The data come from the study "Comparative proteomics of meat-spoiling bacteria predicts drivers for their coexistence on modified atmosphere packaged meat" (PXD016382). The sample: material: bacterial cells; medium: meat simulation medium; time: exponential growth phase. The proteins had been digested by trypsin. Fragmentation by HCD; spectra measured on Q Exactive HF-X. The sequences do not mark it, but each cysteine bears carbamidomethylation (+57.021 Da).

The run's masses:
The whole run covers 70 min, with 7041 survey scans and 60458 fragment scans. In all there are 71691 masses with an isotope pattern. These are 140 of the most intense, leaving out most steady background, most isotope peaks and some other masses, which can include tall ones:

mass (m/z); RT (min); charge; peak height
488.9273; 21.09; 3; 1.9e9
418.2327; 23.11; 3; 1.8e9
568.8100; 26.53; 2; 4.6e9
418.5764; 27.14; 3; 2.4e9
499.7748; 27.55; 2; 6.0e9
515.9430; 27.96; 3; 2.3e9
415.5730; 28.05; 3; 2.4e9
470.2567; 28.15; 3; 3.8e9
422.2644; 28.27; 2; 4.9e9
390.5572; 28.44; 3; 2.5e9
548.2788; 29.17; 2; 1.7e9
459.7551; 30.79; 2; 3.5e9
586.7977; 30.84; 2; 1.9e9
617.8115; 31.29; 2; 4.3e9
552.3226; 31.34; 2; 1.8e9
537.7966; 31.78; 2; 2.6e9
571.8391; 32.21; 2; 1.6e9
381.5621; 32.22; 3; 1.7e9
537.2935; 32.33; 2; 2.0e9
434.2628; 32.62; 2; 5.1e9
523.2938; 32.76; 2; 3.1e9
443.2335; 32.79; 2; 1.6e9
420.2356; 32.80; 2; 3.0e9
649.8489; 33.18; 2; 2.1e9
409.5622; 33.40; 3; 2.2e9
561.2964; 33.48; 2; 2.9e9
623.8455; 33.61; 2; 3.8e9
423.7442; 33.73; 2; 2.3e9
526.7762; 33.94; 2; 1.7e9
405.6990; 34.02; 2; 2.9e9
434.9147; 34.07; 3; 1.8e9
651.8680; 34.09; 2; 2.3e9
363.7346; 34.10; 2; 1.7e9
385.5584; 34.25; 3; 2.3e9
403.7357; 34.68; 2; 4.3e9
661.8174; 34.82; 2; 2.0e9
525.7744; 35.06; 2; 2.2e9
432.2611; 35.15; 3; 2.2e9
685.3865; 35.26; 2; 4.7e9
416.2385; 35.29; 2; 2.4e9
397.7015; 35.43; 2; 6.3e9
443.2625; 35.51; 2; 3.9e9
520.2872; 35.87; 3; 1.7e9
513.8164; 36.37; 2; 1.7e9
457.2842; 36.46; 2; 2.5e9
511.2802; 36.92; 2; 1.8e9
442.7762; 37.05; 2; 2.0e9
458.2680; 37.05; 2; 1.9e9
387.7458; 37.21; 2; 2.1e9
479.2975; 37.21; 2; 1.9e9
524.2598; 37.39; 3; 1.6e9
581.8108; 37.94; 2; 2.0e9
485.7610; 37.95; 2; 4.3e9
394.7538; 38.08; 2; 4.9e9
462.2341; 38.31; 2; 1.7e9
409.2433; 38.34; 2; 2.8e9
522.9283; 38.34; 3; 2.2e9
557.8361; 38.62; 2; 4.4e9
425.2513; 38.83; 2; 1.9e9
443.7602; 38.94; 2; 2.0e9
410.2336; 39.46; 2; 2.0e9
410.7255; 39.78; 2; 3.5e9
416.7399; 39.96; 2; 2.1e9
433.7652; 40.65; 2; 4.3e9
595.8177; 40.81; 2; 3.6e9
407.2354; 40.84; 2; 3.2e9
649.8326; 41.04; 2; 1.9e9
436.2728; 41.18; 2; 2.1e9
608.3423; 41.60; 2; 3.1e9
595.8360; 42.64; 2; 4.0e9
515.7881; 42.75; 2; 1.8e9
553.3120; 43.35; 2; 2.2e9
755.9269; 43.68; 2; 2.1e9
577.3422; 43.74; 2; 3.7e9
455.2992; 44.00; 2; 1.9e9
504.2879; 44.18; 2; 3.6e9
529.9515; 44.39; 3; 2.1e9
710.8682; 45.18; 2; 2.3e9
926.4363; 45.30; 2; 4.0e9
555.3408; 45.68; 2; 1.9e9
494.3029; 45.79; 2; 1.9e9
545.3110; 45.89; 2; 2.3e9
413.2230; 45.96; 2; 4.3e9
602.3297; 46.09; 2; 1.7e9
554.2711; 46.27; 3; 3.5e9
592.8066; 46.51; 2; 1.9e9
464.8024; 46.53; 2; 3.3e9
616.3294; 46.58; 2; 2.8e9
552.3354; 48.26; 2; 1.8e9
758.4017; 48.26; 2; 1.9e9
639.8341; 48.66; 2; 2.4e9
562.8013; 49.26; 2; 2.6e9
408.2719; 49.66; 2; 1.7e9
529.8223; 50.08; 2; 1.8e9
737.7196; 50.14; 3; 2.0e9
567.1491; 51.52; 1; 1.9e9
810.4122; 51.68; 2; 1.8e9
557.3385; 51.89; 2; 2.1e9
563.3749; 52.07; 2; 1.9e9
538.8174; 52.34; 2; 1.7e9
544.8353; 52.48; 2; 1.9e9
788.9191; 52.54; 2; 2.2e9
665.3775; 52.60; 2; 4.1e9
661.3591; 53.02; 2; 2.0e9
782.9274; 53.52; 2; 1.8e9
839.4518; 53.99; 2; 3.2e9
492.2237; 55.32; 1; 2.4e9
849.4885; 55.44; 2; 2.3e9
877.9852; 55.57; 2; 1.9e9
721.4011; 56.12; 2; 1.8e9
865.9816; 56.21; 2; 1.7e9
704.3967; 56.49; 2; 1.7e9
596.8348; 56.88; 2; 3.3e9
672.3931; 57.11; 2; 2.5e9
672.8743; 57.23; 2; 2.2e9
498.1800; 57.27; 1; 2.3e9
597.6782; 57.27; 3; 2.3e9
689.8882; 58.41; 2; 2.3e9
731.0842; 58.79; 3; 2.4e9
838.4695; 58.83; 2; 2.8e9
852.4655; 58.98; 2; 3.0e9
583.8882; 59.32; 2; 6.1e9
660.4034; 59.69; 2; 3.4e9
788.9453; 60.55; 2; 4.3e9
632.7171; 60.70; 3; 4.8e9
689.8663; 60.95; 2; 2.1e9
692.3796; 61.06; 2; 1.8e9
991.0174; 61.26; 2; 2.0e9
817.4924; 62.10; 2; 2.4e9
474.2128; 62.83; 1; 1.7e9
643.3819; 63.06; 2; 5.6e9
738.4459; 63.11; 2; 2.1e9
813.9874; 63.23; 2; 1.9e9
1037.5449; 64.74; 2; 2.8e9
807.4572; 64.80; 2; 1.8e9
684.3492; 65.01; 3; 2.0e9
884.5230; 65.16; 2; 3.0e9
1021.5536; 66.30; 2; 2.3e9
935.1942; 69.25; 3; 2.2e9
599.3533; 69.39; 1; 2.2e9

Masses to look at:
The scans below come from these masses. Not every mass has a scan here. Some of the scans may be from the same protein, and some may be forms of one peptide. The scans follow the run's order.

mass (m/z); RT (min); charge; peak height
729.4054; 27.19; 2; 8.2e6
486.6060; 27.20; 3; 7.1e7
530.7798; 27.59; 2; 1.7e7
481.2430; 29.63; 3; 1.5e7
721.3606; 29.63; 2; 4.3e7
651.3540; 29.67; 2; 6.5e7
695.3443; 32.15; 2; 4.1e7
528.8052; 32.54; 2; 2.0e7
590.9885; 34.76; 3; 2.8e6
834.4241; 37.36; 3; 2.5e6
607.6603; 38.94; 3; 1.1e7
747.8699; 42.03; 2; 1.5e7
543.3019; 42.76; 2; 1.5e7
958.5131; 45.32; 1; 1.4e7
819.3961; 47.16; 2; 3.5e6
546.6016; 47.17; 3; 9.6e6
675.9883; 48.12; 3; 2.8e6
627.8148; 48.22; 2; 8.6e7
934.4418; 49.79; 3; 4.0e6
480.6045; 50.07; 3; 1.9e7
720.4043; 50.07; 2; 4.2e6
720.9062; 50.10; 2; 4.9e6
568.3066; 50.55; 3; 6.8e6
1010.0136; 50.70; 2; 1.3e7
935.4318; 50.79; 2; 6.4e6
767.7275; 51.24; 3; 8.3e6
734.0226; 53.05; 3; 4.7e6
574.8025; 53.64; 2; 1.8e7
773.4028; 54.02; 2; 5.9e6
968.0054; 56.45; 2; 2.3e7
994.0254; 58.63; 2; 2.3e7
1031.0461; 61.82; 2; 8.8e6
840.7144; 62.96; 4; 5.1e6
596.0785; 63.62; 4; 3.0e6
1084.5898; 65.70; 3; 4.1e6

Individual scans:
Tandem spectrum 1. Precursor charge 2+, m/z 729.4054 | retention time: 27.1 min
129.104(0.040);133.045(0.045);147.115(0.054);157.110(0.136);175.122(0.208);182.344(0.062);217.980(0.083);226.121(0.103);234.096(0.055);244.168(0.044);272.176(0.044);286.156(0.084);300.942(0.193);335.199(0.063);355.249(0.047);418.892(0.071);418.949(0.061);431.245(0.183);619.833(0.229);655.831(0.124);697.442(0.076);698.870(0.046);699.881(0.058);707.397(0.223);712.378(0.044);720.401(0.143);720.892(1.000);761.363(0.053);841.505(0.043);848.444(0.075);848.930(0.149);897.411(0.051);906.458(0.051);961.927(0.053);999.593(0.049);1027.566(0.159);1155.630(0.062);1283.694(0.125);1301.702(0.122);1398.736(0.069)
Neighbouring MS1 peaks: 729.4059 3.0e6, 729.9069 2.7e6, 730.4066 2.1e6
Peptide: RVVTQLSGGEQQR
P(correct): 99%
Competing matches: n/a
Peak annotations: prec-NH3(2+) (720.892), y1 (175.122), y3 (431.245), b10 (1027.566), prec-H2O(2+) (720.401), y1-H2O (157.110), b12 (1283.694), y12 (1301.702), y2-NH3 (286.156), b6 (697.442), b11 (1155.630), y7 (761.363), b3 (355.249), b8 (841.505)

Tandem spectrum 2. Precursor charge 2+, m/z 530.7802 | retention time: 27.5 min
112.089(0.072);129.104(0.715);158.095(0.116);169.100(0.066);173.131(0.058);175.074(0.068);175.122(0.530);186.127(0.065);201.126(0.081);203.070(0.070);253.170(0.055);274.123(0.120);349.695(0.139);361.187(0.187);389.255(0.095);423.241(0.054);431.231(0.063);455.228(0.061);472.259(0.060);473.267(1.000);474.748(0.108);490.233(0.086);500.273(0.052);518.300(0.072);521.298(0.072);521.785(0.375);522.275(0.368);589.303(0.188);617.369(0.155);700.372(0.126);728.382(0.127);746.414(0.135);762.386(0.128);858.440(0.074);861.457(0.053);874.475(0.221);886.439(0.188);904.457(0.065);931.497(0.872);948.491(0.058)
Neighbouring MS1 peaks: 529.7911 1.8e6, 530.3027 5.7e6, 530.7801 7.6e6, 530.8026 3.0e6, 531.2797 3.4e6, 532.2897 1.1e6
Peptide: DSLRVEGER
P(correct): 99%
Competing matches: n/a
Peak annotations: y8(2+) (473.267), y1 (175.122), y5 (589.303), b8 (886.439), y3 (361.187), y6-NH3 (728.382), b6 (700.372), y1-NH3 (158.095), y4 (490.233), a8 (858.440), imm R-NH3 (112.089), b2 (203.070), a2 (175.074), b4-NH3 (455.228), b4 (472.259)

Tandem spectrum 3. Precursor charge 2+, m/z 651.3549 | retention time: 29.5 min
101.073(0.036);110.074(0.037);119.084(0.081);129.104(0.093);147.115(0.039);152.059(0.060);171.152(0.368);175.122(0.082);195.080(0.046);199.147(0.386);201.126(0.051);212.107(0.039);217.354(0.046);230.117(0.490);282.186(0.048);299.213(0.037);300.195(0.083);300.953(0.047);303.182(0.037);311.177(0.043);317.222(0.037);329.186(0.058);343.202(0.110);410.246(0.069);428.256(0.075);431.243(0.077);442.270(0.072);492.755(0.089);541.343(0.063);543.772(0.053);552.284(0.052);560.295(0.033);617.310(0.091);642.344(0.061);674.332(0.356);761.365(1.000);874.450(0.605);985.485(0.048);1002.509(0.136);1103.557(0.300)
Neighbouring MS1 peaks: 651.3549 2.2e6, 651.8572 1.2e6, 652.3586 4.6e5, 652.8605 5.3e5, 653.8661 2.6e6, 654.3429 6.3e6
Compared with scan 1, this peptide measures about 156.10 Da lighter. Shared peaks include that scan's y1, y3 and y7. Moved by the same mass: scan 1's b3 to 199.147 (b2 here), b6 to 541.343 (b5 here).
Peptide: VVTQLSGGEQQR
P(correct): 99%
Competing matches: n/a
Peak annotations: y7 (761.365), y8 (874.450), internal-TQ (230.117), b2 (199.147), a2 (171.152), y6 (674.332), y10 (1103.557), y9 (1002.509), internal-TQL (343.202), y5 (617.310), y9-H2O(2+) (492.755), b3 (300.195), y1 (175.122), y3 (431.243), b4 (428.256), internal-VTQL (442.270), b4-H2O (410.246), b5 (541.343), prec-H2O(2+) (642.344), internal-VTQ (329.186), y10-NH3(2+) (543.772), y10(2+) (552.284), internal-VT (201.126), b3-H2O (282.186), y9-NH3 (985.485), internal-VTQ-H2O (311.177), internal-TQ-H2O (212.107), y2 (303.182), imm Q (101.073)

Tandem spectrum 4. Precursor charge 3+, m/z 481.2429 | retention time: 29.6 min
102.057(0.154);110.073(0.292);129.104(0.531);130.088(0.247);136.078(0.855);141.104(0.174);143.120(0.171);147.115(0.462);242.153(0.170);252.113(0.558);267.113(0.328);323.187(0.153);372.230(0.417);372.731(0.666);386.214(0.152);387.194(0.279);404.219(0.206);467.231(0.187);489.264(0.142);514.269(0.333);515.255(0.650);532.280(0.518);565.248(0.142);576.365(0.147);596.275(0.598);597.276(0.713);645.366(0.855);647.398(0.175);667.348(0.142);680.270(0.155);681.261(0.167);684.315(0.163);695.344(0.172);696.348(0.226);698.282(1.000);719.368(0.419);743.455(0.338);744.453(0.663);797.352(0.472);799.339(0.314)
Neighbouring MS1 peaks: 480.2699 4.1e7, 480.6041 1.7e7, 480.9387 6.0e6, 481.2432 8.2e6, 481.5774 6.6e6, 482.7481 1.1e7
Peptide: NHTETDVLQQEK
P(correct): 99%
Competing matches: n/a
Peak annotations: b6 (698.282), y5 (645.366), y4-NH3 (515.255), b2 (252.113), y1-H2O (129.104), y4 (532.280), b7 (797.352), y1 (147.115), y4-H2O (514.269), imm H (110.073), y3-NH3 (387.194), y1-NH3 (130.088), y3 (404.219), internal-LQ (242.153), b6-NH3 (681.261), b6-H2O (680.270), imm E (102.057), y5(2+) (323.187), b5-H2O (565.248)
Likely also present: HESLEVPASNVKK/3 at m/z 479.94, with b2 (267.113), b4 (467.231), b5 (596.275), b6 (695.344), y7 (743.455)

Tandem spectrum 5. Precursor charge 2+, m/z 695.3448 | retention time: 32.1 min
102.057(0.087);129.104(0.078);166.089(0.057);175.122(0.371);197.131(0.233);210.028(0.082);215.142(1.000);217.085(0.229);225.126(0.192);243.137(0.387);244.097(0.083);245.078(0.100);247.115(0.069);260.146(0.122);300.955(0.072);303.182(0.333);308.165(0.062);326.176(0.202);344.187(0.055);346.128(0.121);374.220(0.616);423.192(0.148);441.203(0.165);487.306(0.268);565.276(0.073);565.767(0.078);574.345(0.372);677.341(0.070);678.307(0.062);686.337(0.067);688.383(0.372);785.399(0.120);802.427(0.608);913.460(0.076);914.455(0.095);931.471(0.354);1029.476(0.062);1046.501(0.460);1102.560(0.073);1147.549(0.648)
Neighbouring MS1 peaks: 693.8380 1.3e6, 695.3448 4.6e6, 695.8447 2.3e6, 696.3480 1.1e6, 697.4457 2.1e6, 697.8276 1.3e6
Peptide: ELTDENNSLAQR
P(correct): 99%
Competing matches: n/a
Peak annotations: a2 (215.142), y10 (1147.549), y3 (374.220), y7 (802.427), y9 (1046.501), b2 (243.137), y6 (688.383), y1 (175.122), y8 (931.471), y2 (303.182), y4 (487.306), internal-TD (217.085), b3-H2O (326.176), b2-H2O (225.126), b4-H2O (441.203), internal-TDE (346.128), y7-NH3 (785.399), internal-DE (245.078), a1 (102.057), internal-EN (244.097), y10-NH3(2+) (565.767), y8-H2O (913.460), y10-H2O(2+) (565.276), prec-H2O(2+) (686.337), y9-NH3 (1029.476), b3 (344.187)

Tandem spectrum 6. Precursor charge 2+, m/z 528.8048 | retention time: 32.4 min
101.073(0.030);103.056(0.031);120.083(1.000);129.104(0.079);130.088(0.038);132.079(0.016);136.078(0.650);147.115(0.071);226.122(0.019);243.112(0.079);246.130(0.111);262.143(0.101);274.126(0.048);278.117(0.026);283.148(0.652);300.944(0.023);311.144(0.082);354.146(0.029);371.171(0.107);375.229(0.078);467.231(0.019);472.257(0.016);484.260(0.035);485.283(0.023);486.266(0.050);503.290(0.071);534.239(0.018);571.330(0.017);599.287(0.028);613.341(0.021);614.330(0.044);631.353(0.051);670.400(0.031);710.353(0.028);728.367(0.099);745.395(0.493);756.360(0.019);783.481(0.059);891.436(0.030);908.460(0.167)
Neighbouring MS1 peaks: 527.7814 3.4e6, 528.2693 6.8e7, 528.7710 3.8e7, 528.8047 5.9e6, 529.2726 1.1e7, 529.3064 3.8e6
Peptide: CIIVVTHSK
P(correct): 90%
Competing matches: n/a
Peak annotations: a2 (246.130), y1-H2O (129.104), y1 (147.115), y7 (783.481), b2 (274.126), y1-NH3 (130.088), y6 (670.400), y5 (571.330), y4 (472.257)
Likely also present: FYNQQLDK/2 at m/z 528.27, with y2 (262.143), b2 (311.144), y3 (375.229), y4 (503.290), y5 (631.353), y6 (745.395), y7 (908.460)

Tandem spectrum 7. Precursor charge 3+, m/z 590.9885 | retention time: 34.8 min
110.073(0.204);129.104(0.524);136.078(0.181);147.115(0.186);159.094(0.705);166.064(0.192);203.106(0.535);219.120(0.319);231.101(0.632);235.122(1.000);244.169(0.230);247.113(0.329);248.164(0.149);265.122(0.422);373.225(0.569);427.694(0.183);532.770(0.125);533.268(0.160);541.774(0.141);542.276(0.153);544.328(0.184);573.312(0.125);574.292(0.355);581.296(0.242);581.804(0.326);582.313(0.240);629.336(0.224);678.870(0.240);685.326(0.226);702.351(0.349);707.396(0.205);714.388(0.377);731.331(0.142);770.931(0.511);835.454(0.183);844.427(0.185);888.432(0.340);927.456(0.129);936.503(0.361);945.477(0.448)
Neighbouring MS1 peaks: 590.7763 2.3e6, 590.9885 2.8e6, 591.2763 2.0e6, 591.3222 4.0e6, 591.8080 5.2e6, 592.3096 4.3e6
Peptide: TELAVSEEKLTHANTK
P(correct): 90%
Competing matches: n/a
Peak annotations: b2 (231.101), a2 (203.106), y1-H2O (129.104), y14(2+) (770.931), y13(2+) (714.388), y12(2+) (678.870), y11(2+) (629.336), imm H (110.073), y1 (147.115), y15(2+) (835.454), y2 (248.164)

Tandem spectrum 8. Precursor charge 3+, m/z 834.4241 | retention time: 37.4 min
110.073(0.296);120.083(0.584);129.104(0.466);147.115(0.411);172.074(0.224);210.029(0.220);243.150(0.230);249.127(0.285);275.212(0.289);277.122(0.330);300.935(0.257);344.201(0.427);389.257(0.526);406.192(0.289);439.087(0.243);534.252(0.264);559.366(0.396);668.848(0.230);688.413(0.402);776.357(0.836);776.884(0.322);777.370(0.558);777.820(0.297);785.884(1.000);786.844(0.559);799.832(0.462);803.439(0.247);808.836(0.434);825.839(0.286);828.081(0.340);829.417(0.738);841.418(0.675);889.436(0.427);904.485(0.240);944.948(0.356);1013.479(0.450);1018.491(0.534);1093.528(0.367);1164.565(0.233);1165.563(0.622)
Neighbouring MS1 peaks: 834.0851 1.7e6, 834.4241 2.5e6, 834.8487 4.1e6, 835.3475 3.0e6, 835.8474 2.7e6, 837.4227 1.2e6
Peptide: LTFIHTQQTEHASSSEQLEASR selected as M+1
P(correct): 60%
Competing matches: anything else (40%)
Peak annotations: y11 iso1 (1165.563), imm F (120.083), y18(2+) (1013.479), b3-H2O (344.201), y10 (1093.528), y17(2+) (944.948), prec-H2O(3+) (828.081), imm H (110.073), y11 (1164.565), b11(2+) (668.848)

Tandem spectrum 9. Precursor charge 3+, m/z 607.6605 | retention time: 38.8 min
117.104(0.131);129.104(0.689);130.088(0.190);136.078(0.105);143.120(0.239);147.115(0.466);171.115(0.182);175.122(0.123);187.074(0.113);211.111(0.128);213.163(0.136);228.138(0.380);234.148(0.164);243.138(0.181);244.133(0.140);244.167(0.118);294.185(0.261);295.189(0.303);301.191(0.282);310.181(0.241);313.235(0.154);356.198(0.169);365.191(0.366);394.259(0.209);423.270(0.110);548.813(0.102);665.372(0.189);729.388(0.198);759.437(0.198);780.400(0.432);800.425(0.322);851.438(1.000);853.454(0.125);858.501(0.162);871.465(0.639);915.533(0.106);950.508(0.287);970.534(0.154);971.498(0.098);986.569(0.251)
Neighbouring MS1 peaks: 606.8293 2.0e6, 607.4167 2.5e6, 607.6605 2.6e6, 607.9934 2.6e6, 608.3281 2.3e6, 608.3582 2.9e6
Peptide: LKATEADAAVADNQLYK
P(correct): 99%
Competing matches: n/a
Peak annotations: y7 (851.438), y1-H2O (129.104), b9 (871.465), y1 (147.115), y6 (780.400), b8 (800.425), y8 (950.508), internal-KAT (301.191), y2 (310.181), internal-AV-CO (143.120), b7 (729.388), y1-NH3 (130.088), y5 (665.372), internal-AV (171.115), b10 (970.534), b9-H2O (853.454), internal-AD (187.074), y3 (423.270), imm Y (136.078)
Likely also present: VQQVVEAAIEK/2 at m/z 607.35, with b2 (228.138), b3 (356.198), y7 (759.437), y8 (858.501), y9 (986.569)

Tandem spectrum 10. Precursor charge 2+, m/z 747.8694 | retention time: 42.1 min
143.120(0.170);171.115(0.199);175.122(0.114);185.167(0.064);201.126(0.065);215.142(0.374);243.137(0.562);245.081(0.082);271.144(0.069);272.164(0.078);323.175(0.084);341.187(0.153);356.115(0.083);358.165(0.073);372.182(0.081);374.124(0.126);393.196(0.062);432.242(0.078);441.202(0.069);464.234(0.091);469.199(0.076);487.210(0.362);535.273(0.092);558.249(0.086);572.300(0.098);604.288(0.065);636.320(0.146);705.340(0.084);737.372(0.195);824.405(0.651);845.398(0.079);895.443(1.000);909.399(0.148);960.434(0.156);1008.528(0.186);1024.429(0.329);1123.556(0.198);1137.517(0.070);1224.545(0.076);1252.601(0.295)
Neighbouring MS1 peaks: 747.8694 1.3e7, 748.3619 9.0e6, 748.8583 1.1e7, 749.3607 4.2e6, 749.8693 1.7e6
Peptide: IEEDIASTTAAMSR
P(correct): 99%
Competing matches: n/a
Peak annotations: y9 (895.443), y8 (824.405), b2 (243.137), a2 (215.142), b4 (487.210), y12 (1252.601), y11 (1123.556), y7 (737.372), y10 (1008.528), y6 (636.320), internal-EED (374.124), y1 (175.122), y5 (535.273), y4 (464.234), internal-EED-H2O (356.115), internal-ED (245.081), b3 (372.182), b4-H2O (469.199), internal-EDI (358.165), y3 (393.196)
Likely also present: AVTSIDGM[Oxidation]TGDWAR/2 at m/z 748.36, with b2 (171.115), b3 (272.164), y3 (432.242), y5 (604.288), y6 (705.340), y8 (909.399), y9 (1024.429), y10 (1137.517), y11 (1224.545)

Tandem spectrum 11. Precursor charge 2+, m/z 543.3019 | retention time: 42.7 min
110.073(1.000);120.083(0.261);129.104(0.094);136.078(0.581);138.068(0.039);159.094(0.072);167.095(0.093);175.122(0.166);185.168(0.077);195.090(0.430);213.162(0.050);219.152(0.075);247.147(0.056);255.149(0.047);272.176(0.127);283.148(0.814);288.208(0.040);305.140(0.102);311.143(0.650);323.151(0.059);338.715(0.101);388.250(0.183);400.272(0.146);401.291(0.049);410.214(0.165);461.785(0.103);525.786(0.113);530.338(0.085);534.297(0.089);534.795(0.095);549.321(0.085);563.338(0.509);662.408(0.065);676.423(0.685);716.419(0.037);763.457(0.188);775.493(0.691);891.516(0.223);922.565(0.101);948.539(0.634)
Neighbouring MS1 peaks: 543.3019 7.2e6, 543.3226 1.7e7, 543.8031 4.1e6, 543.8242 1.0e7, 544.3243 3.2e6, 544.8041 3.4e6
Peptide: HGQTLFNLR
P(correct): 99%
Competing matches: n/a
Peak annotations: imm H (110.073), y8 (948.539), b2 (195.090), imm F (120.083), y7 (891.516), y6 (763.457), y1 (175.122), b3-H2O (305.140), prec-NH3(2+) (534.795), a2 (167.095), prec-H2O(2+) (534.297), y4 (549.321), y5 (662.408), b3 (323.151), y2 (288.208)
Likely also present: YFVLYKPR/2 at m/z 543.32, with y2 (272.176), b2 (311.143), y3 (400.272), b3 (410.214), y4 (563.338), y5 (676.423), y6 (775.493), y7 (922.565)

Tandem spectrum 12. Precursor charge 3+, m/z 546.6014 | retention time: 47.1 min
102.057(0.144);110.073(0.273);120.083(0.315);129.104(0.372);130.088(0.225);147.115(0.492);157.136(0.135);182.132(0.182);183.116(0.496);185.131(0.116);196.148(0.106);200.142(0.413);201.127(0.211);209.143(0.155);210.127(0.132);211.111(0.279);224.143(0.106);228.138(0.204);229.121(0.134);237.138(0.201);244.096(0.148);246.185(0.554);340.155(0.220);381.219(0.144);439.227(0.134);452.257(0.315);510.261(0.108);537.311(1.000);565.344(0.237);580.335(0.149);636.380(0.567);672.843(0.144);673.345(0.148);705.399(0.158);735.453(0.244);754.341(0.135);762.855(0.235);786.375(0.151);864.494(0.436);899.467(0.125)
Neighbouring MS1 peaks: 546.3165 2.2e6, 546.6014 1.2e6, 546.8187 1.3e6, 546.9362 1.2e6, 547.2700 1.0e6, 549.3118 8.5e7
Peptide: INENMHIYDFDVK
P(correct): 99%
Competing matches: n/a
Peak annotations: y2 (246.185), y1 (147.115), a2 (200.142), y1-H2O (129.104), imm F (120.083), b2-NH3 (211.111), imm H (110.073), y12(2+) (762.855), y1-NH3 (130.088), b3-NH3 (340.155), b2 (228.138), y6 (786.375), imm E (102.057), y12-NH3(2+) (754.341), b2-H2O (210.127), y7 (899.467)

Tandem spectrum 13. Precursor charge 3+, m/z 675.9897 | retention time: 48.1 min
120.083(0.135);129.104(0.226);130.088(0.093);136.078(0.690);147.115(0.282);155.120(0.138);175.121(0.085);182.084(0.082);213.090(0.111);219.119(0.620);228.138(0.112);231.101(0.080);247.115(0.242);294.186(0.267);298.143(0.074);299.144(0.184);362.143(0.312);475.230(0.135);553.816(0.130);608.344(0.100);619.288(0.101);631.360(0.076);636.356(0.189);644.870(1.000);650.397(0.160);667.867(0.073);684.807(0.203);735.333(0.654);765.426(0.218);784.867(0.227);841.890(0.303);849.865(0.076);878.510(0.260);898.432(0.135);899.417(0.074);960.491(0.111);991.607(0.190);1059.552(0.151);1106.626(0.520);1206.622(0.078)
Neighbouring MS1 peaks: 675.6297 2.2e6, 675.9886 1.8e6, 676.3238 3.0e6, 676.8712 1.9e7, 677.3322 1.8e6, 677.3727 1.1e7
Peptide: ETLNVTMSEMDEEVSRR
P(correct): 90%
Competing matches: n/a
Peak annotations: y12(2+) (735.333), y14(2+) (841.890), y13(2+) (784.867), y11(2+) (684.807), y15(2+) (898.432), b2-H2O (213.090), y10(2+) (619.288), y1 (175.121), b2 (231.101)
Likely also present: M[Oxidation]VDLLDKEVFK/2 at m/z 676.87, with y1 (147.115), b2 (247.115), y2 (294.186), b3 (362.143), b4 (475.230), y5 (650.397), y6 (765.426), y7 (878.510), b8 (960.491), b9 (1059.552), y9 (1106.626), b10 (1206.622)

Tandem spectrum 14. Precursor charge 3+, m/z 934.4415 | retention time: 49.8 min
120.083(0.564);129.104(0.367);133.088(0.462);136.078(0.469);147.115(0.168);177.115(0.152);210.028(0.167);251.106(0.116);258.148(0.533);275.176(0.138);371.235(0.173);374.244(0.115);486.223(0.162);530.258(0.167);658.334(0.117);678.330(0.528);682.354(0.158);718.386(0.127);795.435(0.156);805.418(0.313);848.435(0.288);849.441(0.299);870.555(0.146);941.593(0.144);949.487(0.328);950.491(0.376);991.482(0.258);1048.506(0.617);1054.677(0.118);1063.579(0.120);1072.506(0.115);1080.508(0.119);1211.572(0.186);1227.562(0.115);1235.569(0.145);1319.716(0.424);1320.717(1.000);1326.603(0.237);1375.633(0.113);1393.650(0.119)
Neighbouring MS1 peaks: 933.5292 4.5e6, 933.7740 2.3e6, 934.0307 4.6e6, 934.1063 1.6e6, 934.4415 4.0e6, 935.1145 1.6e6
Peptide: IKEGETSYGDFFVDYGGESSEQVQK selected as M+2
P(correct): 99%
Competing matches: n/a
Peak annotations: y10 (1048.506), imm F (120.083), y2-NH3 (258.148), imm Y (136.078), y1-H2O (129.104), y7 (805.418), y9 (991.482), y12 (1326.603), y11 (1211.572), b3 (371.235), y1 (147.115), b3-H2O(2+) (177.115), y2 (275.176), y6 (718.386), b10 (1080.508), internal-SY (251.106), y3 (374.244), b11 (1227.562)

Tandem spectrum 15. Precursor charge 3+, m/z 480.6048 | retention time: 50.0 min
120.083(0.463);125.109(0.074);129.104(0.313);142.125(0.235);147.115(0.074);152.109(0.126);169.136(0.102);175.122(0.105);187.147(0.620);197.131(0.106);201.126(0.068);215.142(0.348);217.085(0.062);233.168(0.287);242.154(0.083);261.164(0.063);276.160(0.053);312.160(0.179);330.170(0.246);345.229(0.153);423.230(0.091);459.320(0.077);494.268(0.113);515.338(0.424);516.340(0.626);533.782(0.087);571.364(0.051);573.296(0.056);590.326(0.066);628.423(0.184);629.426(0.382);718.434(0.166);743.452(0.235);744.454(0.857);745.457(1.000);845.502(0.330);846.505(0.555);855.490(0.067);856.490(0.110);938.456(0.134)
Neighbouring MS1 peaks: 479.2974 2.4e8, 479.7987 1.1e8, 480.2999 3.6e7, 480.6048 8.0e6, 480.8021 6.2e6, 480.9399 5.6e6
Peptide: FILKDTDLAFEK
P(correct): 99%
Competing matches: n/a
Peak annotations: imm F (120.083), y1-H2O (129.104), a2 (233.168), y8 (938.456), y4 (494.268), y3 (423.230), y9(2+) (533.782), y1 (147.115), y10(2+) (590.326), b2 (261.164), y2 (276.160)
Likely also present: LTDLGLGLR/2 at m/z 479.30, with y1 (175.122), b2 (215.142), b3 (330.170), y3 (345.229), y5 (515.338), y6 (628.423), y7 (743.452)

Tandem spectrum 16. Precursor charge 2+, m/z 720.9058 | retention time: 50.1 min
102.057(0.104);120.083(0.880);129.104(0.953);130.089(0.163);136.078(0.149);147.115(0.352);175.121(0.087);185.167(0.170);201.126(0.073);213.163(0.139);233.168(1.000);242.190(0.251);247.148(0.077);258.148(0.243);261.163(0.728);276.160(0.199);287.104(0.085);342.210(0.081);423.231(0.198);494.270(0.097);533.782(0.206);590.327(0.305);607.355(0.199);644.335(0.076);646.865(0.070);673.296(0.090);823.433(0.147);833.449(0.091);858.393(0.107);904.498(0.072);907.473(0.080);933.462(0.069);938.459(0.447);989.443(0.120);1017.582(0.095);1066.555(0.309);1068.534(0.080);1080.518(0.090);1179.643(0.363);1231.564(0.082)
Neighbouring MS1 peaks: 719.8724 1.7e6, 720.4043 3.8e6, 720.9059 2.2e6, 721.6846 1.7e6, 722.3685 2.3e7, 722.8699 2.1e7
Peptide: FILKDTDLAFEK selected as M+1
P(correct): 99%
Competing matches: n/a
Peak annotations: a2 (233.168), y1-H2O (129.104), imm F (120.083), b2 (261.163), y8 (938.459), y10 (1179.643), y1 (147.115), y9 (1066.555), y10(2+) (590.327), internal-LK (242.190), y2-H2O (258.148), y9(2+) (533.782), y2 (276.160), y5 (607.355), y3 (423.231), y1-NH3 (130.089), y7 (823.433), imm E (102.057), y4 (494.270), b9 (1017.582), b7 (833.449), y11(2+) (646.865)

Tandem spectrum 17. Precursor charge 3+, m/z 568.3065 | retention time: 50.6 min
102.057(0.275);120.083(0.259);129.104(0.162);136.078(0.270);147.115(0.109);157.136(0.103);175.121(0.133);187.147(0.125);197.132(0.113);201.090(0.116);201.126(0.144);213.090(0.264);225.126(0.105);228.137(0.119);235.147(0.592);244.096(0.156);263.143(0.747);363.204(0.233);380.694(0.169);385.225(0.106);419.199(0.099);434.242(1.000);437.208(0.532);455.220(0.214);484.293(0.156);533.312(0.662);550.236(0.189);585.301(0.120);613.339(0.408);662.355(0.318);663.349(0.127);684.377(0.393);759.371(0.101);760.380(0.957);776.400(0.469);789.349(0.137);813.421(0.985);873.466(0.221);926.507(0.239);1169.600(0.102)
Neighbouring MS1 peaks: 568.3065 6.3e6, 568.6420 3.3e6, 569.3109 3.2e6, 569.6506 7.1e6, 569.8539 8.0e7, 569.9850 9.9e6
Peptide: RIDVEAELNEVASTR selected as M+1
P(correct): 99%
Competing matches: n/a
Peak annotations: y4 (434.242), b7 (813.421), y7-NH3 iso1 (760.380), y5 (533.312), y7 (776.400), b5 (613.339), b6 (684.377), y6 (662.355), imm E (102.057), b8 (926.507), y3 (363.204), b4 (484.293), internal-NE (244.096), y1 (175.121), b10(2+) (585.301), internal-LN (228.137), internal-EA (201.090), b3 (385.225), b10 (1169.600), y7-NH3 (759.371)

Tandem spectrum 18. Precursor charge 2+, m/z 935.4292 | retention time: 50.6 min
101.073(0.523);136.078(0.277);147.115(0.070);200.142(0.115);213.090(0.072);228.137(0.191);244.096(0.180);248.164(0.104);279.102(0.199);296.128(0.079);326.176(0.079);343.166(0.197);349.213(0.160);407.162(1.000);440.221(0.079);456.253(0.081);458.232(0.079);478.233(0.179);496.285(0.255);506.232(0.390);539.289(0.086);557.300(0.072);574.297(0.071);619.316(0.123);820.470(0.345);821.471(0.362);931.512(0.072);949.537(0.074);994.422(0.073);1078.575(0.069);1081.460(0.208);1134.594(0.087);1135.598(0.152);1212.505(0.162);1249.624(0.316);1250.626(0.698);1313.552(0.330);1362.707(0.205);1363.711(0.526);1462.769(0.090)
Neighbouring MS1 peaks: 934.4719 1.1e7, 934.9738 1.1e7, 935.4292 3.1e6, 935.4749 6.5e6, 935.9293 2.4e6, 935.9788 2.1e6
Peptide: ETLNVTMSEMDEEVSR
P(correct): 90%
Competing matches: n/a
Peak annotations: y11 (1313.552), y9 (1081.460), y10 (1212.505), y5 (619.316), b5-H2O (539.289), b4-H2O (440.221), b3-H2O (326.176), b4 (458.232), y8 (994.422), b2-H2O (213.090), b5 (557.300)
Likely also present: YDQVLNGEQPNIFTTK/2 at m/z 933.99, with y1 (147.115), y2 (248.164), b2 (279.102), y3 (349.213), b3 (407.162), y4 (496.285), b4 (506.232), y7 (820.470), y10 (1134.594)

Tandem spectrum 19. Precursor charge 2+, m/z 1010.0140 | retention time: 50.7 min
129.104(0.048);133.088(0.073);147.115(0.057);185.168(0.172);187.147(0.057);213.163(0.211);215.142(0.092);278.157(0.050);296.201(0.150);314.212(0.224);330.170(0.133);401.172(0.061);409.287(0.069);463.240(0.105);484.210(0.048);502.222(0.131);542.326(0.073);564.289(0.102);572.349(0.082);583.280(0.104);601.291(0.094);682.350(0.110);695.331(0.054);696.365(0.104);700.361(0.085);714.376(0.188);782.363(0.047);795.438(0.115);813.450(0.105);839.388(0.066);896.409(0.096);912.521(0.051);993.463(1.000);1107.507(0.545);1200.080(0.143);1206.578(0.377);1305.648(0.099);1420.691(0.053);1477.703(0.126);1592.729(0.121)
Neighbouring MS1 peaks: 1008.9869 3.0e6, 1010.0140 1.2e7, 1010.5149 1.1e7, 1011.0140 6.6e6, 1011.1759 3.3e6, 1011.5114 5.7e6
Peptide: IVTLDGDVVNPGGSMTGGAMK
P(correct): 99%
Competing matches: n/a
Peak annotations: y11 (993.463), y12 (1107.507), y13 (1206.578), b3 (314.212), b2 (213.163), b7 (714.376), a2 (185.168), b3-H2O (296.201), internal-TLD (330.170), y16 (1477.703), y17 (1592.729), b8-H2O (795.438), y5 (463.240), b8 (813.450), b7-H2O (696.365), y6 (564.289), y14 (1305.648), y10 (896.409), internal-TL (215.142), b5 (542.326), b4-H2O (409.287), y9 (839.388), internal-LDGD (401.172), internal-TL-CO (187.147), y1 (147.115), y7 (695.331), b9 (912.521), y2 (278.157), y1-H2O (129.104), y8 (782.363)

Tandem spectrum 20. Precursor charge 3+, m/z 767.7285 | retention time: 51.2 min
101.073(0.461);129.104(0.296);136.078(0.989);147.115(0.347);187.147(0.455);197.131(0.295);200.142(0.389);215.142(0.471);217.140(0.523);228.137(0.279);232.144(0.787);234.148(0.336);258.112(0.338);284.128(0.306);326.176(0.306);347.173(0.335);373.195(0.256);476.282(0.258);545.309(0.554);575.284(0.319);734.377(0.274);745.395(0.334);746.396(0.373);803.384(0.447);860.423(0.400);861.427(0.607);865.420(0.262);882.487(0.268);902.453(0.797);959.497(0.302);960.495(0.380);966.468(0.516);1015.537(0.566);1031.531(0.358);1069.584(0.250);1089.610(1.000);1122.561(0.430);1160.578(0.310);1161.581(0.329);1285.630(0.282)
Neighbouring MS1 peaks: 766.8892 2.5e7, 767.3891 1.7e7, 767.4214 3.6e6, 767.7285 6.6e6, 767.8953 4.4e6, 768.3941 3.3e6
Peptide: KGTMEAANVLYGVTMQESGVSK selected as M+1
P(correct): 90%
Competing matches: n/a
Peak annotations: imm Y (136.078), b9 (902.453), b10 (1015.537), y9 (966.468), imm Q (101.073), b8 (803.384), y11 (1122.561), y1 (147.115), y2 (234.148), b11-NH3 (1161.581), y1-H2O (129.104), y12 (1285.630), y7 (734.377), y8 (865.420)

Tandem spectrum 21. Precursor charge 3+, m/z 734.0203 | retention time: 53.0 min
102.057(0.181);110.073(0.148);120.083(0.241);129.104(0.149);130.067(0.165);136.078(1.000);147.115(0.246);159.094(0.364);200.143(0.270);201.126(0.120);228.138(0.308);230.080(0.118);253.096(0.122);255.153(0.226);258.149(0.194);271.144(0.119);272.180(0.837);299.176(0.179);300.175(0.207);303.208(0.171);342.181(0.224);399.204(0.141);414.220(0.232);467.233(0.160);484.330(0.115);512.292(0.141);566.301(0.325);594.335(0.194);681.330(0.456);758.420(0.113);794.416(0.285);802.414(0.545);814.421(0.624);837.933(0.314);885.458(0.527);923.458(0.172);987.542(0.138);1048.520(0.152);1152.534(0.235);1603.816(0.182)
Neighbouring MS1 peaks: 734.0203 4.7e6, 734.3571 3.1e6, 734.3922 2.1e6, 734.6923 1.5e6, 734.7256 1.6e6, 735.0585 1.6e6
Peptide: HDTLVDLENDYAGYYQGVK
P(correct): 99%
Competing matches: n/a
Peak annotations: imm Y (136.078), y7 (814.421), y8 (885.458), b6 (681.330), b5 (566.301), b7 (794.416), y1 (147.115), b10 (1152.534), y5 (594.335), imm E (102.057), b8 (923.458), y3 (303.208), b4 (467.233), y9 (1048.520), y1-H2O (129.104), imm H (110.073), y7-NH3(2+) (399.204), b2 (253.096), internal-ND (230.080)
Likely also present: WINIAPTSTTETQFVLHDK/3 at m/z 734.39, with b2 (300.175), b3 (414.220), y4 (512.292), y8 (987.542), y14 (1603.816)

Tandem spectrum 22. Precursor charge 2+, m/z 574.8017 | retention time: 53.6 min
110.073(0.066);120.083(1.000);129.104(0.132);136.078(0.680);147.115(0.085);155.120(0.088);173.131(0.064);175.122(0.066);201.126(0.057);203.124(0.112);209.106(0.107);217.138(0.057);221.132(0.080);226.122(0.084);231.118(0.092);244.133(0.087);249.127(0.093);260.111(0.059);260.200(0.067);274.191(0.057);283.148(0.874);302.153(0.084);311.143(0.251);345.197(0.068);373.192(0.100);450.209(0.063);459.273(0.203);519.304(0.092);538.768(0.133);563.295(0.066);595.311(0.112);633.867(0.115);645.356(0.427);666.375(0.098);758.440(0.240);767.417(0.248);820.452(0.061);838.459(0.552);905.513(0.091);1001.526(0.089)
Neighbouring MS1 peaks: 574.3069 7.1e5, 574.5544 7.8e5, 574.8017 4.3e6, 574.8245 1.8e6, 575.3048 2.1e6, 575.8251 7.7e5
Peptide: FYATFMQIK
P(correct): 99%
Competing matches: n/a
Peak annotations: imm F (120.083), a2 (283.148), imm Y (136.078), y7 (838.459), b2 (311.143), y6 (767.417), y1-H2O (129.104), y5 (666.375), internal-TF (249.127), y4 (519.304), internal-TF-H2O (231.118), y8 (1001.526), y1 (147.115), internal-TF-CO (221.132), y2 (260.200), y7-H2O (820.452), internal-MQ (260.111)

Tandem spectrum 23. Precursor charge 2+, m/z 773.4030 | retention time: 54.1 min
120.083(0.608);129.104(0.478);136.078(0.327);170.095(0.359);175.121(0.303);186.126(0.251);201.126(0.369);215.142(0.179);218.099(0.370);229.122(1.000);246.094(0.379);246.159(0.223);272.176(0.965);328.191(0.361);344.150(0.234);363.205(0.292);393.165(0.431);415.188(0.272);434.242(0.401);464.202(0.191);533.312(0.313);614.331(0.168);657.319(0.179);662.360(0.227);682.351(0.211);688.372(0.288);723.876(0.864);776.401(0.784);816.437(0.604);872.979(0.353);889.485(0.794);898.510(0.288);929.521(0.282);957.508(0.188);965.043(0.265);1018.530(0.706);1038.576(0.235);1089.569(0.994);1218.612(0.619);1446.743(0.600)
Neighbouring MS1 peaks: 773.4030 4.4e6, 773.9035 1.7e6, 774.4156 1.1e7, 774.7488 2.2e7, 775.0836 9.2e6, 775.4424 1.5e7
Peptide: IDVEAELNEVASTR
P(correct): 99%
Competing matches: n/a
Peak annotations: b2 (229.122), y10 (1089.569), y8 (889.485), y7 (776.401), y9 (1018.530), y11 (1218.612), y4 (434.242), a2 (201.126), b3 (328.191), y5 (533.312), y1 (175.121), y3 (363.205), internal-DVEA (415.188), internal-DVE (344.150), y6 (662.360), b6 (657.319)

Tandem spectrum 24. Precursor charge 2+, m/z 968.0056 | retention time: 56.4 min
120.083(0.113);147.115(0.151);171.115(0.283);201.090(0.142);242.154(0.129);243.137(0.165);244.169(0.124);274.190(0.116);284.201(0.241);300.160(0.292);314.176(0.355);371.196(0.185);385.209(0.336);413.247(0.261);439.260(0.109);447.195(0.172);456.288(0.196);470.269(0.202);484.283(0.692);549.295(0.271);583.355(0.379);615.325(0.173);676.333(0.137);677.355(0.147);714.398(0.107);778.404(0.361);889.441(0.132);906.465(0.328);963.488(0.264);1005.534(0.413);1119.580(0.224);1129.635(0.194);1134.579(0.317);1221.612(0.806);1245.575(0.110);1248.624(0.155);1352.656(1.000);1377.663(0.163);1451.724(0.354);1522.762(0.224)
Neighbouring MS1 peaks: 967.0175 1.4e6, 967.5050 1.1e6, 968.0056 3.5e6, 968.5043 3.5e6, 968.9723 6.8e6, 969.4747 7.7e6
Peptide: VALEAVMSEVQTQSDSLK
P(correct): 99%
Competing matches: n/a
Peak annotations: y12 (1352.656), y11 (1221.612), b5 (484.283), y9 (1005.534), b6 (583.355), y7 (778.404), internal-ALE (314.176), y13 (1451.724), y8 (906.465), y10 (1134.579), internal-EAV (300.160), b2 (171.115), y5 (549.295), b4 (413.247), b3 (284.201), y14 (1522.762), a5 (456.288), internal-VMSE (447.195), internal-LE (243.137), y1 (147.115), y6 (677.355), internal-EA (201.090), y8-NH3 (889.441), b7 (714.398)

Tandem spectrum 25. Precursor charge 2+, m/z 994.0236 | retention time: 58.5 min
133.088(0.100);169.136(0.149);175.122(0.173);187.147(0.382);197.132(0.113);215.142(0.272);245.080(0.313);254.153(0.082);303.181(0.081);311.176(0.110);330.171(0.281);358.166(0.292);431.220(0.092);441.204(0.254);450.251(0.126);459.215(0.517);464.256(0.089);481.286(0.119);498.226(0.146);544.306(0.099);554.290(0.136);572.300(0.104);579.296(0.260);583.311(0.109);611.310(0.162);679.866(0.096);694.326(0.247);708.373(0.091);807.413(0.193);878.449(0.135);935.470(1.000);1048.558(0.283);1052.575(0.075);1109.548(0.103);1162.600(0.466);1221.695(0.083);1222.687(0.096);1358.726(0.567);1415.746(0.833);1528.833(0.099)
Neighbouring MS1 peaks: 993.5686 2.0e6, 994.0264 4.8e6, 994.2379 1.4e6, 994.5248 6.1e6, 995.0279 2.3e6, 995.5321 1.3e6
Peptide: TIDELGPVNIGAIDEFQR
P(correct): 99%
Competing matches: n/a
Peak annotations: y8 (935.470), y13 (1415.746), y12 (1358.726), b4 (459.215), y10 (1162.600), a2 (187.147), internal-DE (245.080), internal-IDE (358.166), y9 (1048.558), b3 (330.171), b2 (215.142), y4 (579.296), b4-H2O (441.204), y5 (694.326), y6 (807.413), y1 (175.122), b6-H2O (611.310), b5-H2O (554.290), y7 (878.449), y3 (450.251), internal-PVNIG (481.286), b2-H2O (197.132), internal-PVN (311.176), b5 (572.300), y14 (1528.833), a5 (544.306), y12(2+) (679.866), a4 (431.220), y13(2+) (708.373), internal-GPV (254.153), y2 (303.181), b10 (1052.575)

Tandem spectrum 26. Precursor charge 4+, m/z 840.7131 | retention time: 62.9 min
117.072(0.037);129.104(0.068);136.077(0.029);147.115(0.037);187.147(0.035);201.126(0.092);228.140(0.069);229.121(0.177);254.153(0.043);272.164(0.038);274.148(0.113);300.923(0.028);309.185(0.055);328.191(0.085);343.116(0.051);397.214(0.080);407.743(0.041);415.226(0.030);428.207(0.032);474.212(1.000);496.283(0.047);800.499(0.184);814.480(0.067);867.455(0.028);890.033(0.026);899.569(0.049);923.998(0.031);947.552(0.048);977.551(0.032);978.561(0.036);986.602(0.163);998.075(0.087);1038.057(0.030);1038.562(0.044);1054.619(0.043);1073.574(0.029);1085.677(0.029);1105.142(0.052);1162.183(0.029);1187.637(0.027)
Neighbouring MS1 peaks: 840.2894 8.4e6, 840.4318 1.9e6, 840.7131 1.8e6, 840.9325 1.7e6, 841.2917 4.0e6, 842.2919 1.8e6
Peptide: LSALMDNYELTLTDALERPALTLPIEEAKK selected as M+1
P(correct): 80%
Competing matches: LSALMDN[Deamidated]YELTLTDALERPALTLPIEEAKK (5%)
Deamidation and a 13C precursor both add about 1 Da.
Peak annotations (first sequence): b2 (201.126), y18(2+) (998.075), y1-H2O (129.104), y7 (814.480), y20(2+) (1105.142), y17(2+) (947.552), y19(2+) (1054.619), b3-H2O (254.153), y7(2+) (407.743), b3 (272.164), y1 (147.115), imm Y (136.077), y16(2+) (890.033)

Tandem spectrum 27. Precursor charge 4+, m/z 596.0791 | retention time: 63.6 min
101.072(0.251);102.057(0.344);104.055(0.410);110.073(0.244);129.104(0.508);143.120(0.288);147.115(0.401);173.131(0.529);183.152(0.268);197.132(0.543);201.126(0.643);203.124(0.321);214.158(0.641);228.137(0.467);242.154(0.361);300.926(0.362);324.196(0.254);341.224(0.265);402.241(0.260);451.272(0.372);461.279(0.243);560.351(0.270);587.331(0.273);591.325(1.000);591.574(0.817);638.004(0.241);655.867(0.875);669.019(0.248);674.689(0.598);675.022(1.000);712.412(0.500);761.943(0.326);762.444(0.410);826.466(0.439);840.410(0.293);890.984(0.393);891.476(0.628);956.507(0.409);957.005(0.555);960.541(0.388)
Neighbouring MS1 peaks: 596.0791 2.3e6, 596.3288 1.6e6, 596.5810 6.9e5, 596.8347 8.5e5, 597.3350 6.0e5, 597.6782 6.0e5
Peptide: QLVQMEEVIHQLEDKVNSLK selected as M+1
P(correct): 99%
Competing matches: n/a
Peak annotations: prec-H2O(4+) (591.325), y11(2+) (655.867), prec-NH3(4+) (591.574), internal-SL (201.126), a2 (214.158), y16(2+) iso1 (957.005), internal-SL-CO (173.131), y1-H2O (129.104), y12(2+) (712.412), internal-VQ (228.137), y14(2+) (826.466), y13(2+) iso1 (762.444), imm M (104.055), y16(2+) (956.507), y1 (147.115), y15(2+) (890.984), b4-H2O (451.272), b2 (242.154), imm E (102.057), y13(2+) (761.943), b7-H2O (840.410), y10(2+) (587.331), y5 (560.351), b3 (341.224), y7(2+) (402.241), b3-NH3 (324.196), a1 (101.072), imm H (110.073), y4 (461.279), y16(3+) (638.004)

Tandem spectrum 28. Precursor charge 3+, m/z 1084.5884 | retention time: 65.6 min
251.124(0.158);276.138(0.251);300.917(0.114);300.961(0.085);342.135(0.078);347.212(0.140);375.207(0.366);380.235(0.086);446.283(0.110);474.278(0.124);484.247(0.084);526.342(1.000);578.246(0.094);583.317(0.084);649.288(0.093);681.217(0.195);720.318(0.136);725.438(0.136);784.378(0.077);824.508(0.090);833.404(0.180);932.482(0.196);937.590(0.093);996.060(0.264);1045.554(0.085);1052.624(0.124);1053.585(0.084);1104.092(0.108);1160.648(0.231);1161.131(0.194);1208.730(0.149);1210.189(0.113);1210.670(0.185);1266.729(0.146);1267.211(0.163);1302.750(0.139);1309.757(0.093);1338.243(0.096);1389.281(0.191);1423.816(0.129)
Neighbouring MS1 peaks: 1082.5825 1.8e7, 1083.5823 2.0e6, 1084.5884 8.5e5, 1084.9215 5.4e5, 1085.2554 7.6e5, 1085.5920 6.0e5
Peptide: MFGGGQAALVLTDPEDLLNTGVDIVAQPPGKK
P(correct): 90%
Competing matches: n/a
Peak annotations: y5 (526.342), y19(2+) (996.060), y22(2+) (1160.648), b10 (932.482), b9 (833.404), a2 (251.124), y12 (1208.730), y24(2+) (1266.729), y7 (725.438), b8 (720.318), y14 (1423.816), y10 (1052.624), y23(2+) (1210.189), y21(2+) (1104.092), b6 (578.246), b7 (649.288), y9 (937.590), y13 (1309.757), y8 (824.508), internal-PPGK (380.235), b11 (1045.554), y20(2+) (1053.585), internal-DPE (342.135)

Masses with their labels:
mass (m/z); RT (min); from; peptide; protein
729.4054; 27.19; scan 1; RVVTQLSGGEQQR; yclH
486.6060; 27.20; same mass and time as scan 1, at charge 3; RVVTQLSGGEQQR; yclH
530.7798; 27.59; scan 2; DSLRVEGER; smc
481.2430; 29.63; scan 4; NHTETDVLQQEK; smc
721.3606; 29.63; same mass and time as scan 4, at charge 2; NHTETDVLQQEK; smc
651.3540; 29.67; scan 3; VVTQLSGGEQQR; yclH
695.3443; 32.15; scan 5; ELTDENNSLAQR; smc
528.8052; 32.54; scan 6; CIIVVTHSK; yclH
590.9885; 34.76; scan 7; TELAVSEEKLTHANTK; smc
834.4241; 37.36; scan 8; LTFIHTQQTEHASSSEQLEASR selected as M+1 (uncertain); smc, if the peptide is right
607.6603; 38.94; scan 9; LKATEADAAVADNQLYK; smc
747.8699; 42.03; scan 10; IEEDIASTTAAMSR; smc
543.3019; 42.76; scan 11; HGQTLFNLR; Histidine phosphatase family protein (A0A1D2LYI1)
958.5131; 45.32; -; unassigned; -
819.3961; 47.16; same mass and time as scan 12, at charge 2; INENMHIYDFDVK; smc
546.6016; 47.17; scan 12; INENMHIYDFDVK; smc
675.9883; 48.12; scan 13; ETLNVTMSEMDEEVSRR; smc
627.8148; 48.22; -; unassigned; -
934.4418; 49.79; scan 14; IKEGETSYGDFFVDYGGESSEQVQK selected as M+2; Histidine phosphatase family protein (A0A1D2LYI1)
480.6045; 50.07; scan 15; FILKDTDLAFEK; yclH
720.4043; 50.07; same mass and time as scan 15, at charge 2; FILKDTDLAFEK; yclH
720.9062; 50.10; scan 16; FILKDTDLAFEK selected as M+1; yclH
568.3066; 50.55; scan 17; RIDVEAELNEVASTR selected as M+1; smc
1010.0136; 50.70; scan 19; IVTLDGDVVNPGGSMTGGAMK; smc
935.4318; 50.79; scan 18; ETLNVTMSEMDEEVSR; smc
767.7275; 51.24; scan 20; KGTMEAANVLYGVTMQESGVSK selected as M+1; smc
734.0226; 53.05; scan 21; HDTLVDLENDYAGYYQGVK; smc
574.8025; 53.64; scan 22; FYATFMQIK; smc
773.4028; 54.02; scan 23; IDVEAELNEVASTR; smc
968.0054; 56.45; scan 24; VALEAVMSEVQTQSDSLK; smc
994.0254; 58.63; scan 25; TIDELGPVNIGAIDEFQR; smc
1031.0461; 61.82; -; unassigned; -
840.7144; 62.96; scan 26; LSALMDNYELTLTDALERPALTLPIEEAKK selected as M+1 (uncertain); smc
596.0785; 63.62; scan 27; QLVQMEEVIHQLEDKVNSLK selected as M+1; smc
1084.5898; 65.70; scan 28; MFGGGQAALVLTDPEDLLNTGVDIVAQPPGKK; smc

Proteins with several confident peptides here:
- Scans 1, 3, 6, 15 and 16: 4 peptides of ABC transporter ATP-binding protein (yclH, A0A1D2LP82). These scans cover residues 21-32, 138-150 and 195-203 of its 224 residues.
- Scans 2, 4, 5, 7, 9, 10, 12, 13, 17, 18, 19, 20, 21, 22, 23, 24, 25, 26, 27 and 28: 20 peptides of Chromosome partition protein Smc (smc, A0A1D2JXC4). These scans cover residues 426-437, 462-478, 490-508, 646-666, 685-704, 715-723, 731-769, 817-832, 876-893, 896-910, 942-971, 979-996, 1016-1041, 1051-1082 and 1151-1172 of its 1187 residues. Scan 8 may belong here too.
- Scans 11 and 14: 2 peptides of Histidine phosphatase family protein (BTBSAS_20032, A0A1D2LYI1). These scans cover residues 9-17 and 99-123 of its 193 residues.